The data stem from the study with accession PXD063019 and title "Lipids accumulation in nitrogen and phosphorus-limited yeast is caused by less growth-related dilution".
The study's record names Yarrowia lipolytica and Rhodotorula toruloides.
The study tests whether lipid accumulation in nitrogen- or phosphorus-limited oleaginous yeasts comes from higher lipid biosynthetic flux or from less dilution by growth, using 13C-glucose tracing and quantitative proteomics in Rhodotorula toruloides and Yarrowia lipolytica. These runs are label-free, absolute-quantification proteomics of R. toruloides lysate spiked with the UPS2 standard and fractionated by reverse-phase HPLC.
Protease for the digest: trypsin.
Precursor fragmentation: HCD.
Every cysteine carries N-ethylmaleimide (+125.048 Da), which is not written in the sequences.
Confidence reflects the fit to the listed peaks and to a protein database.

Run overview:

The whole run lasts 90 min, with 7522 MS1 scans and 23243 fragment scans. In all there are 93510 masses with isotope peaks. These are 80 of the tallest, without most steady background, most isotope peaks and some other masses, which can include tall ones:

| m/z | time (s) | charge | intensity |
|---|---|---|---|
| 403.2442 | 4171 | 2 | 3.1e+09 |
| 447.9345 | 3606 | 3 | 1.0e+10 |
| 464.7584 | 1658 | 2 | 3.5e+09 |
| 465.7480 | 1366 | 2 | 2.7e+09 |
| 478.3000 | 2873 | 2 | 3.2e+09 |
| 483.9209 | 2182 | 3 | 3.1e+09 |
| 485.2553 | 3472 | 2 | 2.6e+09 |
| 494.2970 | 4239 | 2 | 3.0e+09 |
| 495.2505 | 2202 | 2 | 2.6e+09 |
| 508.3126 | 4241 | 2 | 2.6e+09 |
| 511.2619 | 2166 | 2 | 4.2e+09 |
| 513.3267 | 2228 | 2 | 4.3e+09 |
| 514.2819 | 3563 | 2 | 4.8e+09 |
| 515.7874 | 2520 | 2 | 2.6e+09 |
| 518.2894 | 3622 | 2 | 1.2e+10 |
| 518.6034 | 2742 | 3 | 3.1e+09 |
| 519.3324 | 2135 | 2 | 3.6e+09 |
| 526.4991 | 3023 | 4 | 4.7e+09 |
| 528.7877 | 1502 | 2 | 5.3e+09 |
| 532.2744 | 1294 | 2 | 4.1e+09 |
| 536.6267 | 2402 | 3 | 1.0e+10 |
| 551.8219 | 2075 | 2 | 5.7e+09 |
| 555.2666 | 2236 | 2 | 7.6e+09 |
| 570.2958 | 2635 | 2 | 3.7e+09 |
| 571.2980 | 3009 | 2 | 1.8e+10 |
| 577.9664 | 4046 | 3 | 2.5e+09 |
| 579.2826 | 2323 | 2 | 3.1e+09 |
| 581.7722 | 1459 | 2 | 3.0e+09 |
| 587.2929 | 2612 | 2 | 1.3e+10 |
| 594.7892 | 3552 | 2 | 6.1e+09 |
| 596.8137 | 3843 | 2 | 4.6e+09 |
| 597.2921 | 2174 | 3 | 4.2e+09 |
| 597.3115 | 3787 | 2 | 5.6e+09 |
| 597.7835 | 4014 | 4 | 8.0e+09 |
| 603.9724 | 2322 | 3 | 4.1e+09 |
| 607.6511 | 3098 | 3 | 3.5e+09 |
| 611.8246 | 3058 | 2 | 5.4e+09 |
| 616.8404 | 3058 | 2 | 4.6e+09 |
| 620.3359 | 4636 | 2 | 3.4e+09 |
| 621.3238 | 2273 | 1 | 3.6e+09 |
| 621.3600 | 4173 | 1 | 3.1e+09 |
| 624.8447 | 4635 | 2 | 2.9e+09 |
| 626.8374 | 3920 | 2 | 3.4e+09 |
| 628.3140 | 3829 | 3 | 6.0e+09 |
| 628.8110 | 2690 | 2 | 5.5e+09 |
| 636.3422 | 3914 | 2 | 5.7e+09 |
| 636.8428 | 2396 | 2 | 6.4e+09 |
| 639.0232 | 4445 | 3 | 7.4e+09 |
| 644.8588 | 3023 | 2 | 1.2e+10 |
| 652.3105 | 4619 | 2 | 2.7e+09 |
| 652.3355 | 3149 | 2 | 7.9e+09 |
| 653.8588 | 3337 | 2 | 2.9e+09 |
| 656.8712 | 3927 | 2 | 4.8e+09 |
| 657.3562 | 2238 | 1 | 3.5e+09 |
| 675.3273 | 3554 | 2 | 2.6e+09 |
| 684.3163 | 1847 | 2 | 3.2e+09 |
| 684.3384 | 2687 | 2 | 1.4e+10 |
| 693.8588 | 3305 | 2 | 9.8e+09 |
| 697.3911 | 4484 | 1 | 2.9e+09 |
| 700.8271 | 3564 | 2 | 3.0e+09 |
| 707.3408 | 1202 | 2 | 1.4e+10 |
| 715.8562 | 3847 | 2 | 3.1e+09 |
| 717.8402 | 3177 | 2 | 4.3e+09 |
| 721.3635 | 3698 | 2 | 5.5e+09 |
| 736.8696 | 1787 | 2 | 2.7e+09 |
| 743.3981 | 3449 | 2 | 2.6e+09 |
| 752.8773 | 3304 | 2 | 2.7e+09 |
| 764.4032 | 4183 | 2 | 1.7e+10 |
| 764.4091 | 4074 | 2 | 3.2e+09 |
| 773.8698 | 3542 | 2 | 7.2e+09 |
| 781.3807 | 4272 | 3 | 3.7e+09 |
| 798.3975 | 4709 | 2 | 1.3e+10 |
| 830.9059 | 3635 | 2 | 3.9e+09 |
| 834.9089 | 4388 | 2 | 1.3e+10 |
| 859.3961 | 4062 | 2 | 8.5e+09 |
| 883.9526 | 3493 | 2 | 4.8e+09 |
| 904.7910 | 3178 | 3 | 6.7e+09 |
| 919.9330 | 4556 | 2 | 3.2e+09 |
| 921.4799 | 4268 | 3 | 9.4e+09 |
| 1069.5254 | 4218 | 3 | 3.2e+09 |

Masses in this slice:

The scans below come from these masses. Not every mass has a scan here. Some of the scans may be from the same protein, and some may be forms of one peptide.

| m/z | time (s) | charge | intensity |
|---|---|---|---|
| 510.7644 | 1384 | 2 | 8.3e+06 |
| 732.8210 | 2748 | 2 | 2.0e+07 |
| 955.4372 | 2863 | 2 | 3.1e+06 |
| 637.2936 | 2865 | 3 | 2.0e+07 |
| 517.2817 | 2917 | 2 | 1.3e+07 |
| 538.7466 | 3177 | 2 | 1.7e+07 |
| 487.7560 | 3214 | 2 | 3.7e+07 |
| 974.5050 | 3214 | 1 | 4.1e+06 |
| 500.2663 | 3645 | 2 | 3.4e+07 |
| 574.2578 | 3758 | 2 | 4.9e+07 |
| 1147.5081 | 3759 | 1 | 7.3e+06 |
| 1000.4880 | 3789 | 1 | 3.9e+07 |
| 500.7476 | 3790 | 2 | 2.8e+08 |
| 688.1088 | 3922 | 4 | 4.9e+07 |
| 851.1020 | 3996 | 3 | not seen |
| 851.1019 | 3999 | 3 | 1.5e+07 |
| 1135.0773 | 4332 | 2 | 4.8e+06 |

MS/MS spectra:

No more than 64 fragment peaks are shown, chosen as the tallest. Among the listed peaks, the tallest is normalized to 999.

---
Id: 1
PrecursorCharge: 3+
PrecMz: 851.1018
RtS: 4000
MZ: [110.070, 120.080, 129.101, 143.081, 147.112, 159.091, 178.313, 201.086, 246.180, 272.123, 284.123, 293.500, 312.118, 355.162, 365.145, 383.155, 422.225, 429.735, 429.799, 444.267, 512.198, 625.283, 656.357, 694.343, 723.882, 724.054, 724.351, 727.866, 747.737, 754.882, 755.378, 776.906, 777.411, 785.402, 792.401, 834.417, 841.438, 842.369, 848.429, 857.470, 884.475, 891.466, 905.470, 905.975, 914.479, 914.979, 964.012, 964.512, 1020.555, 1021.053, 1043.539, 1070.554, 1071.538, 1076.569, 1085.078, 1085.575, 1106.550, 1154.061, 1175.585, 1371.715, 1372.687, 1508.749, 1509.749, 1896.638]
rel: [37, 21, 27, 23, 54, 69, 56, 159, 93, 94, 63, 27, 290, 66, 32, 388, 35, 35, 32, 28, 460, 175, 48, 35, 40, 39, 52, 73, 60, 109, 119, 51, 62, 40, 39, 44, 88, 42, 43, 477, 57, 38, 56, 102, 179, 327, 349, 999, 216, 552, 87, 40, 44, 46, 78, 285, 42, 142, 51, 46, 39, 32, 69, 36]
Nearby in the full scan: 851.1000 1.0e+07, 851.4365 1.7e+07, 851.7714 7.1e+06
Best match: (pyro)-QEAAEIVEPRPPAHWPTGNIEVK
How sure: secure, 99%
Protein: ATP-binding cassette transporter (AAT19DRAFT_14463, A0A2T0ABQ6)
Matched peaks: 147.112 = y1, 246.180 = y2, 857.470 = y8, 1043.539 = y9, 914.479 = y16++, 964.012 = y17++, 1020.555 = y18++, 1085.078 = y19++, 312.118 = b3, 383.155 = b4, 512.198 = b5, 625.283 = b6, 724.351 = b7, 1106.550 = b10, 1508.749 = b14, 754.882 = b14++, 129.101 = y1-H2O, 841.438 = y15-NH3++, 905.470 = y16-H2O++, 905.975 = y16-NH3++, 1076.569 = y19-NH3++, 365.145 = b4-H2O, 284.123 = a3, 355.162 = a4, 143.081 = int. AA, 201.086 = int. EA, 272.123 = int. EAA, 110.070 = imm H, 159.091 = imm W, 755.378 = b14++ isotope, 914.979 = y16++ isotope

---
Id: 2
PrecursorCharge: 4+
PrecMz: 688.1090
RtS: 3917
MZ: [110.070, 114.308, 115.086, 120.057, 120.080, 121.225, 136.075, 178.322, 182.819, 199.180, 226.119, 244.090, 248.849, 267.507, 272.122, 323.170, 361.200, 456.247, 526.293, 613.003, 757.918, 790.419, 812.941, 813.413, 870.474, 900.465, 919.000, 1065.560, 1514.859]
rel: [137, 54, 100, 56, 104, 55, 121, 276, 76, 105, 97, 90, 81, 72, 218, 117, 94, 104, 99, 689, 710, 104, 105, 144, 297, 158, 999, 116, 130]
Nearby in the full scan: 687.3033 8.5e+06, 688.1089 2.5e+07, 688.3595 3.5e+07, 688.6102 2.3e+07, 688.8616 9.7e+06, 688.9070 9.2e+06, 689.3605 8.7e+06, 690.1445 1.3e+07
Best match: AAELADQVDPPQPQSLHELAILHEK
How sure: probable, 90%
Protein: Chitin synthase activator (AAT19DRAFT_11639, A0A2S9ZW51)
Matched peaks: 526.293 = y4, 757.918 = y13++, 870.474 = y15++, 919.000 = y16++, 613.003 = y16+++, 272.122 = b3, 456.247 = b5, 812.941 = y14-H2O++, 115.086 = a2, 226.119 = int. PQ, 244.090 = int. DQ, 323.170 = int. PPQ, 110.070 = imm H

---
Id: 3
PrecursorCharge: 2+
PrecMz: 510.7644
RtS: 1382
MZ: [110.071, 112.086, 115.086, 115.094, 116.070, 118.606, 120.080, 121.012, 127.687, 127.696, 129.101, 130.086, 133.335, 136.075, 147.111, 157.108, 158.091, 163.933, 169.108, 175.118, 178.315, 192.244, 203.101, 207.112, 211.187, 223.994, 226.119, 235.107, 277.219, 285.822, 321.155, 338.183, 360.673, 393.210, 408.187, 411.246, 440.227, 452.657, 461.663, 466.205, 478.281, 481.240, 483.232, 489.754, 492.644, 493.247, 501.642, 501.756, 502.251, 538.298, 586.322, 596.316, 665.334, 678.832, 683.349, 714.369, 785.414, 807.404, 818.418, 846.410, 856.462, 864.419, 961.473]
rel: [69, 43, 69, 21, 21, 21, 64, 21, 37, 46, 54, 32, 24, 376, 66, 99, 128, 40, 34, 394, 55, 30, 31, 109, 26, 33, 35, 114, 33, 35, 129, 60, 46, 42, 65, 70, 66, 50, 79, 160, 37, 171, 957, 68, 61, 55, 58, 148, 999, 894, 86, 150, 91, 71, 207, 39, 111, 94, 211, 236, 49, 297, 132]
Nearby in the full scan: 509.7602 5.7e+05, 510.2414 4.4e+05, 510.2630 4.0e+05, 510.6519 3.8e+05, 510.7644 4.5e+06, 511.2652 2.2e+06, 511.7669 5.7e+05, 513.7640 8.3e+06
Best match: RGGPDISYR
How sure: secure, 99%
Protein: BY PROTMAP: gi|472584099|gb|EMS21705.1| WD repeat protein [Rhodosporidium toruloides NP11] gi|647394577|emb|CDR35808.1| RHTO0S01e07558g1_1 [Rhodosporidium toruloides] (FGENESH: predicted gene_10.28, A0A0K3CLM0)
Matched peaks: 175.118 = y1, 338.183 = y2, 538.298 = y4, 807.404 = y7, 864.419 = y8, 483.232 = b5, 596.316 = b6, 683.349 = b7, 846.410 = b8, 157.108 = y1-H2O, 158.091 = y1-NH3, 321.155 = y2-NH3, 408.187 = y3-NH3, 466.205 = b5-NH3, 665.334 = b7-H2O, 818.418 = a8, 501.756 = parent-H2O++, 502.251 = parent-NH3++, 112.086 = imm R-NH3, 136.075 = imm Y

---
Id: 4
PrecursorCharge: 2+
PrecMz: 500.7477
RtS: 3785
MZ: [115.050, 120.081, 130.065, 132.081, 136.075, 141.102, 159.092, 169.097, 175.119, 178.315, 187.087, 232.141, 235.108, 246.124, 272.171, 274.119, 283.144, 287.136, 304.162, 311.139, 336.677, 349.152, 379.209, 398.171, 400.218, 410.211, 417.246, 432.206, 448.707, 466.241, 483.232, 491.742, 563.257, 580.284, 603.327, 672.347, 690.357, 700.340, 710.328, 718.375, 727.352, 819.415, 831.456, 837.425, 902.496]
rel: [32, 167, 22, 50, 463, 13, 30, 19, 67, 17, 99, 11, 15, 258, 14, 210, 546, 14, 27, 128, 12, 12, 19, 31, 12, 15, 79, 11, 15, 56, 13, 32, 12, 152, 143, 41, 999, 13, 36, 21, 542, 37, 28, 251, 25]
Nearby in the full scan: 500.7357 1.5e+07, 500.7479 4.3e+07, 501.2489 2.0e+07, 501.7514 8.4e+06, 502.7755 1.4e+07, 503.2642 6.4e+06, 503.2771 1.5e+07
Best match: YFSWLER
How sure: secure, 99%
Protein: Creatinase/aminopeptidase (AAT19DRAFT_9594, A0A2T0A2N5)
Matched peaks: 175.119 = y1, 304.162 = y2, 417.246 = y3, 603.327 = y4, 690.357 = y5, 837.425 = y6, 311.139 = b2, 398.171 = b3, 287.136 = y2-NH3, 400.218 = y3-NH3, 672.347 = y5-H2O, 336.677 = y5-H2O++, 819.415 = y6-H2O, 410.211 = y6-H2O++, 283.144 = a2, 491.742 = parent-H2O++, 235.108 = int. FS, 246.124 = int. SW-CO, 274.119 = int. SW, 120.081 = imm F, 136.075 = imm Y, 159.092 = imm W

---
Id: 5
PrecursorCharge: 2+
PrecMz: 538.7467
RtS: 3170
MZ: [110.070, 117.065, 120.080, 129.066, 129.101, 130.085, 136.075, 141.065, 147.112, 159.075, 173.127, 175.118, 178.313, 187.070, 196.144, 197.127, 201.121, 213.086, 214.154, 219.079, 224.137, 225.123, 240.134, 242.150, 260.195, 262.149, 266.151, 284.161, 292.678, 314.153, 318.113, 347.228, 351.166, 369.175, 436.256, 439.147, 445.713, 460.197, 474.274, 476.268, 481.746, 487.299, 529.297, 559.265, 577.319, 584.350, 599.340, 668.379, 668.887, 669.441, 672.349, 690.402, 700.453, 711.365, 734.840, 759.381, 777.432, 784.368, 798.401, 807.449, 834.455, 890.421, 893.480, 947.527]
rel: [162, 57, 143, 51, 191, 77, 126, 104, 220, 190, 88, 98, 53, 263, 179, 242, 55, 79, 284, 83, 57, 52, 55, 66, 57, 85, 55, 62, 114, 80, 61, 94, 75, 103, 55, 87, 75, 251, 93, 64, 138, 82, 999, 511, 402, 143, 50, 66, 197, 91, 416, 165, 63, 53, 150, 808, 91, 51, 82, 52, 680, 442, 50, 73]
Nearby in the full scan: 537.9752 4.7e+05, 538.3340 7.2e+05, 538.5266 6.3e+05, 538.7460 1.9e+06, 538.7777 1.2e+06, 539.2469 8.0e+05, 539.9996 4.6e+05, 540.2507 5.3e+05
Best match: GEMSLVCGR
How sure: secure, 99%
Protein: ATP-binding cassette transporter (AAT19DRAFT_14463, A0A2T0ABQ6)
Matched peaks: 175.118 = y1, 460.197 = y3, 559.265 = y4, 672.349 = y5, 759.381 = y6, 890.421 = y7, 445.713 = y7++, 187.070 = b2, 318.113 = b3, 159.075 = a2

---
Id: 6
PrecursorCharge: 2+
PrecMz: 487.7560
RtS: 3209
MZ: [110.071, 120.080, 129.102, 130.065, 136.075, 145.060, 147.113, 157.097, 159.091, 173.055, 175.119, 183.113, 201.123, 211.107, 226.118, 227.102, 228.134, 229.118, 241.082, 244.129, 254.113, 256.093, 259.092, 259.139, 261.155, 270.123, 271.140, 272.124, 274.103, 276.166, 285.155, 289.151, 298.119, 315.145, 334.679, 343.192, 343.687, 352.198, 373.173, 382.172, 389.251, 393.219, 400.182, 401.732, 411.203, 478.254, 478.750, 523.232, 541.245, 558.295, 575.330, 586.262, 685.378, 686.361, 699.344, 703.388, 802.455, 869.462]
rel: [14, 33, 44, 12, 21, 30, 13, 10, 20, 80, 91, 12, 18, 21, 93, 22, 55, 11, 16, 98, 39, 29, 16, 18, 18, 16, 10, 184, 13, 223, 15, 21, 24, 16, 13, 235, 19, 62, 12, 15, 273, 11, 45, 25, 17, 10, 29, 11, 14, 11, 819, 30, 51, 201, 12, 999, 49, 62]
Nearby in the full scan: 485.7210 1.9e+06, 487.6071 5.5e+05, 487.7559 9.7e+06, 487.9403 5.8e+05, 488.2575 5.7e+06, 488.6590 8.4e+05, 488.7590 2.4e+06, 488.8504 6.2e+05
Best match: DGVQWLTR
How sure: secure, 99%
Protein: Chitin synthase activator (AAT19DRAFT_11639, A0A2S9ZW51)
Matched peaks: 175.119 = y1, 276.166 = y2, 389.251 = y3, 575.330 = y4, 703.388 = y5, 352.198 = y5++, 802.455 = y6, 401.732 = y6++, 173.055 = b2, 272.124 = b3, 400.182 = b4, 586.262 = b5, 699.344 = b6, 259.139 = y2-NH3, 685.378 = y5-H2O, 686.361 = y5-NH3, 343.192 = y5-H2O++, 343.687 = y5-NH3++, 393.219 = y6-NH3++, 254.113 = b3-H2O, 382.172 = b4-H2O, 145.060 = a2, 244.129 = a3, 478.750 = parent-H2O++, 129.102 = int. GV-CO, 157.097 = int. GV, 228.134 = int. VQ, 285.155 = int. GVQ, 315.145 = int. QW, 159.091 = imm W

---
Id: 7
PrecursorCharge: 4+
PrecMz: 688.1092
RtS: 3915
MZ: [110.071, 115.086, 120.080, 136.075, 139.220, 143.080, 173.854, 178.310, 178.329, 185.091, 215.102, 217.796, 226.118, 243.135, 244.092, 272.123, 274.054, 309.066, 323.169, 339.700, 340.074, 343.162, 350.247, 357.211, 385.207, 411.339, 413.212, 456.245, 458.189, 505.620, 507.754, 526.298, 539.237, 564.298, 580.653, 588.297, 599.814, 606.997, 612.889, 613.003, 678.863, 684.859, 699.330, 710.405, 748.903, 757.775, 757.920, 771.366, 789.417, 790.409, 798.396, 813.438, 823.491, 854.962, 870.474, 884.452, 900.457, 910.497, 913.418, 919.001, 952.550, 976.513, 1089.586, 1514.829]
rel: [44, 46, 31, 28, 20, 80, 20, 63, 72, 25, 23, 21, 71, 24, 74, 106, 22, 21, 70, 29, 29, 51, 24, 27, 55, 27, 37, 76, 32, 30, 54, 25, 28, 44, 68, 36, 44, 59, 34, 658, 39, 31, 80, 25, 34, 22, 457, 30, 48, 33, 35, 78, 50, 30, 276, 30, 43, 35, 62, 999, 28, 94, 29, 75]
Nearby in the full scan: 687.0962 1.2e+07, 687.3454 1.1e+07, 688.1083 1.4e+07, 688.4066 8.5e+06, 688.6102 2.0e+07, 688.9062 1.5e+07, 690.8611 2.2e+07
Same precursor as scan 2 and at about the same time. The peaks in common include that scan's b3, b5, y4, y13++, y15++, y16++ and y16+++.
Best match: AAELADQVDPPQPQSLHELAILHEK
How sure: secure, 99%
Protein: Chitin synthase activator (AAT19DRAFT_11639, A0A2S9ZW51)
Matched peaks: 413.212 = y3, 526.298 = y4, 823.491 = y7, 952.550 = y8, 1514.829 = y13, 757.920 = y13++, 505.620 = y13+++, 870.474 = y15++, 580.653 = y15+++, 919.001 = y16++, 613.003 = y16+++, 976.513 = y17++, 143.080 = b2, 272.123 = b3, 385.207 = b4, 456.245 = b5, 699.330 = b7, 798.396 = b8, 913.418 = b9, 748.903 = y13-H2O++, 813.438 = y14-NH3++, 910.497 = y16-NH3++, 115.086 = a2, 357.211 = a4, 215.102 = int. VD, 226.118 = int. PQ, 243.135 = int. EL, 244.092 = int. DQ, 323.169 = int. PPQ, 343.162 = int. DQV, 458.189 = int. DQVD, 110.071 = imm H

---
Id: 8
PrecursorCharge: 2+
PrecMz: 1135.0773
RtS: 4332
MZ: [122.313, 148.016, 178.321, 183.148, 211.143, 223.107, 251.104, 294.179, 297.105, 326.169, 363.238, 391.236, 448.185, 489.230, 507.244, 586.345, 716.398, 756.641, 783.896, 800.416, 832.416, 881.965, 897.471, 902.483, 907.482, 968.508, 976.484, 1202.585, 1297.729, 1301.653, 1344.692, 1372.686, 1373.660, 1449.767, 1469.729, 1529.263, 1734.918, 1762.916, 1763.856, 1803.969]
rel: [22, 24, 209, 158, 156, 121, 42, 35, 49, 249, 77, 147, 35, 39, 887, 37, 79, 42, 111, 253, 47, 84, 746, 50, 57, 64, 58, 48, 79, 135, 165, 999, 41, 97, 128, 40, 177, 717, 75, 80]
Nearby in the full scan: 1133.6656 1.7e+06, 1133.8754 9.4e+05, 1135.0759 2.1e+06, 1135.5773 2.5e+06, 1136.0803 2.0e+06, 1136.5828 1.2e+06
Best match: SYSQPSAVRPEVAPPPVPLDY
How sure: secure, 99%
Protein: Chitin synthase activator (AAT19DRAFT_11639, A0A2S9ZW51)
Matched peaks: 297.105 = y2, 507.244 = y4, 800.416 = y7, 897.471 = y8, 968.508 = y9, 1449.767 = y13, 1803.969 = y17, 902.483 = y17++, 251.104 = b2, 976.484 = b9, 1202.585 = b11, 1301.653 = b12, 1372.686 = b13, 1469.729 = b14, 783.896 = b15++, 832.416 = b16++, 1762.916 = b17, 881.965 = b17++, 489.230 = y4-H2O, 716.398 = y13-H2O++, 448.185 = b4-H2O, 223.107 = a2, 1344.692 = a13, 1734.918 = a17, 183.148 = int. PL-CO, 211.143 = int. PL, 294.179 = int. PPV, 326.169 = int. PEV, 391.236 = int. PPPV

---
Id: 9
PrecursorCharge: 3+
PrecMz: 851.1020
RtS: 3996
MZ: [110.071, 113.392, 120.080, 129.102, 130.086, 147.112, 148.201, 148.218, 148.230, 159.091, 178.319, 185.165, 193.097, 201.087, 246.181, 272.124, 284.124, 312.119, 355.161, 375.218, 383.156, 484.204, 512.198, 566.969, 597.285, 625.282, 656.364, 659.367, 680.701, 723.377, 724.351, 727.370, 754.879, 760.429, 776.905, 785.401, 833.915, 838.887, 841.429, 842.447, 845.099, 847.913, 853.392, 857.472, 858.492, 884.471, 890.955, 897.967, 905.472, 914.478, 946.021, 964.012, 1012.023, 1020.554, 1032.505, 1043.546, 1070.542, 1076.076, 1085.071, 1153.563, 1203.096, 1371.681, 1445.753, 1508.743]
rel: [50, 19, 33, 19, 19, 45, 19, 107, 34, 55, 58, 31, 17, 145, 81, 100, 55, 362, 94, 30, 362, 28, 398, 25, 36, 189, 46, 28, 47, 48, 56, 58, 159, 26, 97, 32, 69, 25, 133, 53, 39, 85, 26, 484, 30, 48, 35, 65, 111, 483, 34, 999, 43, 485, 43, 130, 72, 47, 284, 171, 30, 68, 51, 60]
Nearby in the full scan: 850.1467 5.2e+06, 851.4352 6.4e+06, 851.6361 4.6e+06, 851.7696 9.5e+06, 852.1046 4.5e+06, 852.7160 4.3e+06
The same precursor as scan 1 and at about the same time. Recurring here: that scan's y1, y2, y8, y9, y16++, y17++, y18++ and y19++.
Best match: (pyro)-QEAAEIVEPRPPAHWPTGNIEVK
How sure: secure, 99%
Protein: ATP-binding cassette transporter (AAT19DRAFT_14463, A0A2T0ABQ6)
Matched peaks: 147.112 = y1, 246.181 = y2, 659.367 = y6, 857.472 = y8, 1043.546 = y9, 1445.753 = y13, 723.377 = y13++, 914.478 = y16++, 964.012 = y17++, 1020.554 = y18++, 1085.071 = y19++, 312.119 = b3, 383.156 = b4, 512.198 = b5, 625.282 = b6, 724.351 = b7, 853.392 = b8, 1371.681 = b13, 1508.743 = b14, 754.879 = b14++, 847.913 = b15++, 1032.505 = b19++, 1153.563 = b21++, 1203.096 = b22++, 129.102 = y1-H2O, 130.086 = y1-NH3, 905.472 = y16-H2O++, 1076.076 = y19-H2O++, 284.124 = a3, 355.161 = a4, 484.204 = a5, 597.285 = a6, 845.099 = parent-H2O+++, 201.087 = int. EA, 272.124 = int. EAA, 656.364 = int. PRPPAH, 110.071 = imm H, 159.091 = imm W

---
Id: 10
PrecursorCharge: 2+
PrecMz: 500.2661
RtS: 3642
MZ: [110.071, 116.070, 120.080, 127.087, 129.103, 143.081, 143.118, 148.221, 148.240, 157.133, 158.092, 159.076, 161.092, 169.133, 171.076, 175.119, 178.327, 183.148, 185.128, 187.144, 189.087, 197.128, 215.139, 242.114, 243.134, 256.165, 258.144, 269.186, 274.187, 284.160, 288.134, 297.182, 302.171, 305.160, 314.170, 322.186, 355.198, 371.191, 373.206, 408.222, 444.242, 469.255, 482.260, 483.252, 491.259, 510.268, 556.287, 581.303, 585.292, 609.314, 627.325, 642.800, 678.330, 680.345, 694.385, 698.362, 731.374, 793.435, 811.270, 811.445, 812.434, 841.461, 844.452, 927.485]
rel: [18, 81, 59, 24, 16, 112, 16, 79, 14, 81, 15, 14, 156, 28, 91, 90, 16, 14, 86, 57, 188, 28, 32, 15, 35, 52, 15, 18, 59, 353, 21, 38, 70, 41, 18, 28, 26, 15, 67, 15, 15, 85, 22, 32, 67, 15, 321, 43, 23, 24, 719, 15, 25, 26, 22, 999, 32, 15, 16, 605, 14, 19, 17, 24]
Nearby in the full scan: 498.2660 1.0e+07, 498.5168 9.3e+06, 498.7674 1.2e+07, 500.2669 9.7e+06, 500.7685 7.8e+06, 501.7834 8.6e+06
Best match: STLAASFFR
How sure: secure, 99%
Protein: ATP-binding cassette transporter (AAT19DRAFT_14463, A0A2T0ABQ6)
Matched peaks: 175.119 = y1, 322.186 = y2, 469.255 = y3, 556.287 = y4, 627.325 = y5, 698.362 = y6, 811.445 = y7, 189.087 = b2, 302.171 = b3, 373.206 = b4, 444.242 = b5, 158.092 = y1-NH3, 305.160 = y2-NH3, 609.314 = y5-H2O, 680.345 = y6-H2O, 793.435 = y7-H2O, 171.076 = b2-H2O, 284.160 = b3-H2O, 355.198 = b4-H2O, 161.092 = a2, 491.259 = parent-H2O++, 143.081 = int. AA, 157.133 = int. LA-CO, 159.076 = int. AS, 185.128 = int. LA, 187.144 = int. TL-CO, 197.128 = int. TL-H2O, 215.139 = int. TL, 256.165 = int. LAA, 120.080 = imm F

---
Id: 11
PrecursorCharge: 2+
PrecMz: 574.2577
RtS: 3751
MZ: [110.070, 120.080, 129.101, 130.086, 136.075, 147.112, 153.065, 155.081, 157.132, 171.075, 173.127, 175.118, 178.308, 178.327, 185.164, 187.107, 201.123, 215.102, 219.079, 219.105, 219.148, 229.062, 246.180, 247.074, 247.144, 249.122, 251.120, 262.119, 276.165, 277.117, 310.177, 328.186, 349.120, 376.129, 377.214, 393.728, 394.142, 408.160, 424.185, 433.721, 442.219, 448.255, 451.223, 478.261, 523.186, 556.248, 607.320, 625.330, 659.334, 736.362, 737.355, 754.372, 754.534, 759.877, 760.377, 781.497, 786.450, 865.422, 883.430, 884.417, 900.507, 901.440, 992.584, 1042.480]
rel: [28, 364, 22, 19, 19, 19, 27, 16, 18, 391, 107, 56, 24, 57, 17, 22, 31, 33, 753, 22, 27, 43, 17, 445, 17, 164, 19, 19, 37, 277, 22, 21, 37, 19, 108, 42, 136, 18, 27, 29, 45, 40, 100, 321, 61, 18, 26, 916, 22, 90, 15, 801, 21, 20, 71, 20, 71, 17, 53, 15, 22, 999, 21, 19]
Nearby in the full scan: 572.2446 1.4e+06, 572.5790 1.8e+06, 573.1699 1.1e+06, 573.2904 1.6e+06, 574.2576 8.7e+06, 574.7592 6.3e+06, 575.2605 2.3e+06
Best match: DMFEFTTTR
How sure: secure, 99%
Protein: Uncharacterized protein (FGENESH: predicted gene_8.471, A0A0K3CJQ8)
Matched peaks: 175.118 = y1, 276.165 = y2, 377.214 = y3, 478.261 = y4, 625.330 = y5, 754.372 = y6, 901.440 = y7, 451.223 = y7++, 247.074 = b2, 394.142 = b3, 523.186 = b4, 607.320 = y5-H2O, 736.362 = y6-H2O, 883.430 = y7-H2O, 884.417 = y7-NH3, 442.219 = y7-H2O++, 229.062 = b2-H2O, 376.129 = b3-H2O, 219.079 = a2, 249.122 = int. FT, 277.117 = int. FE, 408.160 = int. MFE, 424.185 = int. FEF, 120.080 = imm F

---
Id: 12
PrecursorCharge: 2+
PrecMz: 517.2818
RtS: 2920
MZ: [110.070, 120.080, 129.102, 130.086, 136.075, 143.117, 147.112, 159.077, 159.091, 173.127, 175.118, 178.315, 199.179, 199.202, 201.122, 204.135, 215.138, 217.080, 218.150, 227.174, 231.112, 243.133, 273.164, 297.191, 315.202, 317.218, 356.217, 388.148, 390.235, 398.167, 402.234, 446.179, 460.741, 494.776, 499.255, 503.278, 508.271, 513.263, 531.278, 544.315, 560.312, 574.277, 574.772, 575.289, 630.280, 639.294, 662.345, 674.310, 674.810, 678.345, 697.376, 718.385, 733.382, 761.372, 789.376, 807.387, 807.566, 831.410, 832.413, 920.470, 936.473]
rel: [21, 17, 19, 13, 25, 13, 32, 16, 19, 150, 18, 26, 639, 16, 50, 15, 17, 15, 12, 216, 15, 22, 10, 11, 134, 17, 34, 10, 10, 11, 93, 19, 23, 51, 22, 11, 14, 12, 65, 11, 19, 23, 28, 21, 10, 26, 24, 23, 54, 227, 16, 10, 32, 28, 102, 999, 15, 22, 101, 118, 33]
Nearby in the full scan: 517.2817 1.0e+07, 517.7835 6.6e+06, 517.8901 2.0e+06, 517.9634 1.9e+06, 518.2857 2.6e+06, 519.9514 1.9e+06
Best match: LIEFESPAK
How sure: secure, 99%
Protein: ATP-binding cassette transporter (AAT19DRAFT_14463, A0A2T0ABQ6)
Matched peaks: 147.112 = y1, 218.150 = y2, 315.202 = y3, 402.234 = y4, 531.278 = y5, 678.345 = y6, 807.387 = y7, 920.470 = y8, 460.741 = y8++, 227.174 = b2, 356.217 = b3, 129.102 = y1-H2O, 130.086 = y1-NH3, 201.122 = y2-NH3, 297.191 = y3-H2O, 513.263 = y5-H2O, 789.376 = y7-H2O, 199.179 = a2, 508.271 = parent-H2O++, 215.138 = int. IE-CO, 217.080 = int. ES, 243.133 = int. IE, 120.080 = imm F

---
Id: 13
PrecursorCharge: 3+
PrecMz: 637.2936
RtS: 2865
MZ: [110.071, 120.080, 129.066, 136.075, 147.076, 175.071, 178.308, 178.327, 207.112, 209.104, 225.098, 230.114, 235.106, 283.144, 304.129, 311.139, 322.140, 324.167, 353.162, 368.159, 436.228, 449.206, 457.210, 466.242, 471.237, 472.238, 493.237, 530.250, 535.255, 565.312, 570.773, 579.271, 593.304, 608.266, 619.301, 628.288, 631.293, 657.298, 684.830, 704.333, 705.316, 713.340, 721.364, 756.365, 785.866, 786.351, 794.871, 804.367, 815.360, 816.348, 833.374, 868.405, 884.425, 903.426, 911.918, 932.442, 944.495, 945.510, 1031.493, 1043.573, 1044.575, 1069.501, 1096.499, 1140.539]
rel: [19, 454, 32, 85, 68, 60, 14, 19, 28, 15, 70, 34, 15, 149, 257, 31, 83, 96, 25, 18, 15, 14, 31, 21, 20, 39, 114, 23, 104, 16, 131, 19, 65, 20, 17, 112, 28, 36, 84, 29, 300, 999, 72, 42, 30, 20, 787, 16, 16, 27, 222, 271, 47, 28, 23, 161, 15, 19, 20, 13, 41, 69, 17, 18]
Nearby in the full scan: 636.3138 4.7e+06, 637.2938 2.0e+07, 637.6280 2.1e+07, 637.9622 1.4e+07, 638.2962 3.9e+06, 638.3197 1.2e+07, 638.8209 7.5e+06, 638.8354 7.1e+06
Best match: SSFYGLDAHVQPDSGSSR
How sure: secure, 99%
Protein: Chitin synthase activator (AAT19DRAFT_11639, A0A2S9ZW51)
Matched peaks: 493.237 = y5, 608.266 = y6, 705.316 = y7, 353.162 = y7++, 833.374 = y8, 932.442 = y9, 1069.501 = y10, 535.255 = y10++, 1140.539 = y11, 570.773 = y11++, 628.288 = y12++, 684.830 = y13++, 713.340 = y14++, 794.871 = y15++, 868.405 = y16++, 579.271 = y16+++, 911.918 = y17++, 175.071 = b2, 322.140 = b3, 815.360 = y8-H2O, 816.348 = y8-NH3, 704.333 = y14-H2O++, 785.866 = y15-H2O++, 786.351 = y15-NH3++, 304.129 = b3-H2O, 530.250 = b10-H2O++, 147.076 = a2, 631.293 = parent-H2O+++, 207.112 = int. SF-CO, 209.104 = int. AH, 235.106 = int. SF, 283.144 = int. FY-CO, 311.139 = int. FY, 368.159 = int. FYG, 436.228 = int. AHVQ, 449.206 = int. YGLD, 110.071 = imm H, 120.080 = imm F, 136.075 = imm Y

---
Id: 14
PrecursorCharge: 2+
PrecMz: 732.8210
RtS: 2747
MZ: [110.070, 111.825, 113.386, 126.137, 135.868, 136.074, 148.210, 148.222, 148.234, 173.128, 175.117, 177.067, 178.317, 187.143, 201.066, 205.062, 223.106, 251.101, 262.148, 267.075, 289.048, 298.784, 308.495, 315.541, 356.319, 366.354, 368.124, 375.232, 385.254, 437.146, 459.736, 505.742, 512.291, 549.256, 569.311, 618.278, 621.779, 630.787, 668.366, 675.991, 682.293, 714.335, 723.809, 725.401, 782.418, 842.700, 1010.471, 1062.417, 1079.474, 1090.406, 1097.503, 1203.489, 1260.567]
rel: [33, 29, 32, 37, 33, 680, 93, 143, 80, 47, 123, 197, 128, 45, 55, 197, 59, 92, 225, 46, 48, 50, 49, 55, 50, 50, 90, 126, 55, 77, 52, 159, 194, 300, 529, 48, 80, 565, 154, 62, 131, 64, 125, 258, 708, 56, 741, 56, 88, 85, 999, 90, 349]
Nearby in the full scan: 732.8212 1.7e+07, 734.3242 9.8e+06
Best match: none found

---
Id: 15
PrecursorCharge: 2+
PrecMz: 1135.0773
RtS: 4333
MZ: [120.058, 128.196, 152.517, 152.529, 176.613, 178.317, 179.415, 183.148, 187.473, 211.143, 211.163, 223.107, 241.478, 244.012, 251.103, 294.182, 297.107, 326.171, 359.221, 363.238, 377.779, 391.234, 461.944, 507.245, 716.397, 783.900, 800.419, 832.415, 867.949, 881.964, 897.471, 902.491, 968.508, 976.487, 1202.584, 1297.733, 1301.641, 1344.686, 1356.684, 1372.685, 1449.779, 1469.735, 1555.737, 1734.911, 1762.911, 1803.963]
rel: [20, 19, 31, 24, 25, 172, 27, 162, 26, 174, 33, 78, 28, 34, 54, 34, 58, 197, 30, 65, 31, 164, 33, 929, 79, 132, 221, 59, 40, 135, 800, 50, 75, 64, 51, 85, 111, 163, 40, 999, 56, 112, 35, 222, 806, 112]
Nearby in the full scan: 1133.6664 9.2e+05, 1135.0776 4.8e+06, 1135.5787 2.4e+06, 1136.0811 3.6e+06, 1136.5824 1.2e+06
Same precursor as scan 8 and at about the same time. The peaks in common include scan 8's y2, y4, y7, y8, y9, y13, y17 and y17++.
Best match: SYSQPSAVRPEVAPPPVPLDY
How sure: secure, 99%
Protein: Chitin synthase activator (AAT19DRAFT_11639, A0A2S9ZW51)
Matched peaks: 297.107 = y2, 507.245 = y4, 800.419 = y7, 897.471 = y8, 968.508 = y9, 1449.779 = y13, 1803.963 = y17, 902.491 = y17++, 251.103 = b2, 976.487 = b9, 1202.584 = b11, 1301.641 = b12, 1372.685 = b13, 1469.735 = b14, 783.900 = b15++, 1762.911 = b17, 881.964 = b17++, 223.107 = a2, 1344.686 = a13, 1734.911 = a17, 183.148 = int. PL-CO, 211.143 = int. PL, 294.182 = int. PPV, 326.171 = int. PEV, 391.234 = int. PPPV

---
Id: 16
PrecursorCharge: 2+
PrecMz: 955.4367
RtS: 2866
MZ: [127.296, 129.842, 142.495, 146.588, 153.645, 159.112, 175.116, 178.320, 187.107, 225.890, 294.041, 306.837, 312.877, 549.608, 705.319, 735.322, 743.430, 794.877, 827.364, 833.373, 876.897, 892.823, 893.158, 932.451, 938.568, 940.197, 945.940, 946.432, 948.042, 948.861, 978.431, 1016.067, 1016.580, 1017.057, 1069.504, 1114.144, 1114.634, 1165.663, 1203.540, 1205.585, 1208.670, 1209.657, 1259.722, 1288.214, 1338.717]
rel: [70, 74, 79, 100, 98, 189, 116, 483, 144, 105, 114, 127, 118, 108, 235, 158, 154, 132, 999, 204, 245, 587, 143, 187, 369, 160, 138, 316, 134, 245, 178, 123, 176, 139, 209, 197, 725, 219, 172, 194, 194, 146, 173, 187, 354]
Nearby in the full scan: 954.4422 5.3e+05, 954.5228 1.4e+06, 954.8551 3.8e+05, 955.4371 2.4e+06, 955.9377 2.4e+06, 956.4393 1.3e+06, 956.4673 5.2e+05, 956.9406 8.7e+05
Same neutral mass as scan 13, in a different charge state and at about the same time. The peaks in common include that scan's y7, y8, y9, y10 and y15++.
Best match: SSFYGLDAHVQPDSGSSR
How sure: probable, 90%
Protein: Chitin synthase activator (AAT19DRAFT_11639, A0A2S9ZW51)
Matched peaks: 175.116 = y1, 705.319 = y7, 833.373 = y8, 932.451 = y9, 1069.504 = y10, 794.877 = y15++, 978.431 = b9, 946.432 = parent-H2O++

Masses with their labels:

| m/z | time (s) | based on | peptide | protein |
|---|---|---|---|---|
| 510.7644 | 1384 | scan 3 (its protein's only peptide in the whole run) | RGGPDISYR | BY PROTMAP: gi|472584099|gb|EMS21705.1| WD repeat protein [Rhodosporidium toruloides NP11] gi|647394577|emb|CDR35808.1| RHTO0S01e07558g1_1 [Rhodosporidium toruloides] (A0A0K3CLM0) (rests on one peptide) |
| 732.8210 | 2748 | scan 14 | not assigned | - |
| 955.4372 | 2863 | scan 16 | SSFYGLDAHVQPDSGSSR | Chitin synthase activator (A0A2S9ZW51) |
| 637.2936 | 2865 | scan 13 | SSFYGLDAHVQPDSGSSR | Chitin synthase activator (A0A2S9ZW51) |
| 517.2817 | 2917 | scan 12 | LIEFESPAK | ATP-binding cassette transporter (A0A2T0ABQ6) |
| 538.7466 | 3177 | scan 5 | GEMSLVCGR | ATP-binding cassette transporter (A0A2T0ABQ6) |
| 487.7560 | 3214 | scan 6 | DGVQWLTR | Chitin synthase activator (A0A2S9ZW51) |
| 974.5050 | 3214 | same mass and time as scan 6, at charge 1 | DGVQWLTR | Chitin synthase activator (A0A2S9ZW51) |
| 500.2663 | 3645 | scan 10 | STLAASFFR | ATP-binding cassette transporter (A0A2T0ABQ6) |
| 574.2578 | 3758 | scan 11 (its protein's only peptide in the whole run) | DMFEFTTTR | Uncharacterized protein (A0A0K3CJQ8) (rests on one peptide) |
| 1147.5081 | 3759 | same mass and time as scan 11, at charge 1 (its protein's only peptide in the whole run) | DMFEFTTTR | Uncharacterized protein (A0A0K3CJQ8) (rests on one peptide) |
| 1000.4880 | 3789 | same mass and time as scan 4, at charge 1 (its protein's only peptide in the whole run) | YFSWLER | Creatinase/aminopeptidase (A0A2T0A2N5) (rests on one peptide) |
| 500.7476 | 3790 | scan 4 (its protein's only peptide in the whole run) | YFSWLER | Creatinase/aminopeptidase (A0A2T0A2N5) (rests on one peptide) |
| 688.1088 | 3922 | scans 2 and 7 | AAELADQVDPPQPQSLHELAILHEK | Chitin synthase activator (A0A2S9ZW51) |
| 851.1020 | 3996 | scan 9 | (pyro)-QEAAEIVEPRPPAHWPTGNIEVK | ATP-binding cassette transporter (A0A2T0ABQ6) |
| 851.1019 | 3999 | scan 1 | (pyro)-QEAAEIVEPRPPAHWPTGNIEVK | ATP-binding cassette transporter (A0A2T0ABQ6) |
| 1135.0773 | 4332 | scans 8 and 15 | SYSQPSAVRPEVAPPPVPLDY | Chitin synthase activator (A0A2S9ZW51) |

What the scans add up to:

- Scans 1, 5, 9, 10 and 12: 4 peptides of ATP-binding cassette transporter (AAT19DRAFT_14463, A0A2T0ABQ6). These scans cover residues 730-738, 1413-1435, 1473-1481 and 1655-1663 of its 1722 residues.
- Scans 2, 6, 7, 8, 13, 15 and 16: 4 peptides of Chitin synthase activator (AAT19DRAFT_11639, A0A2S9ZW51). These scans cover residues 127-144, 425-457 and 709-729 of its 832 residues.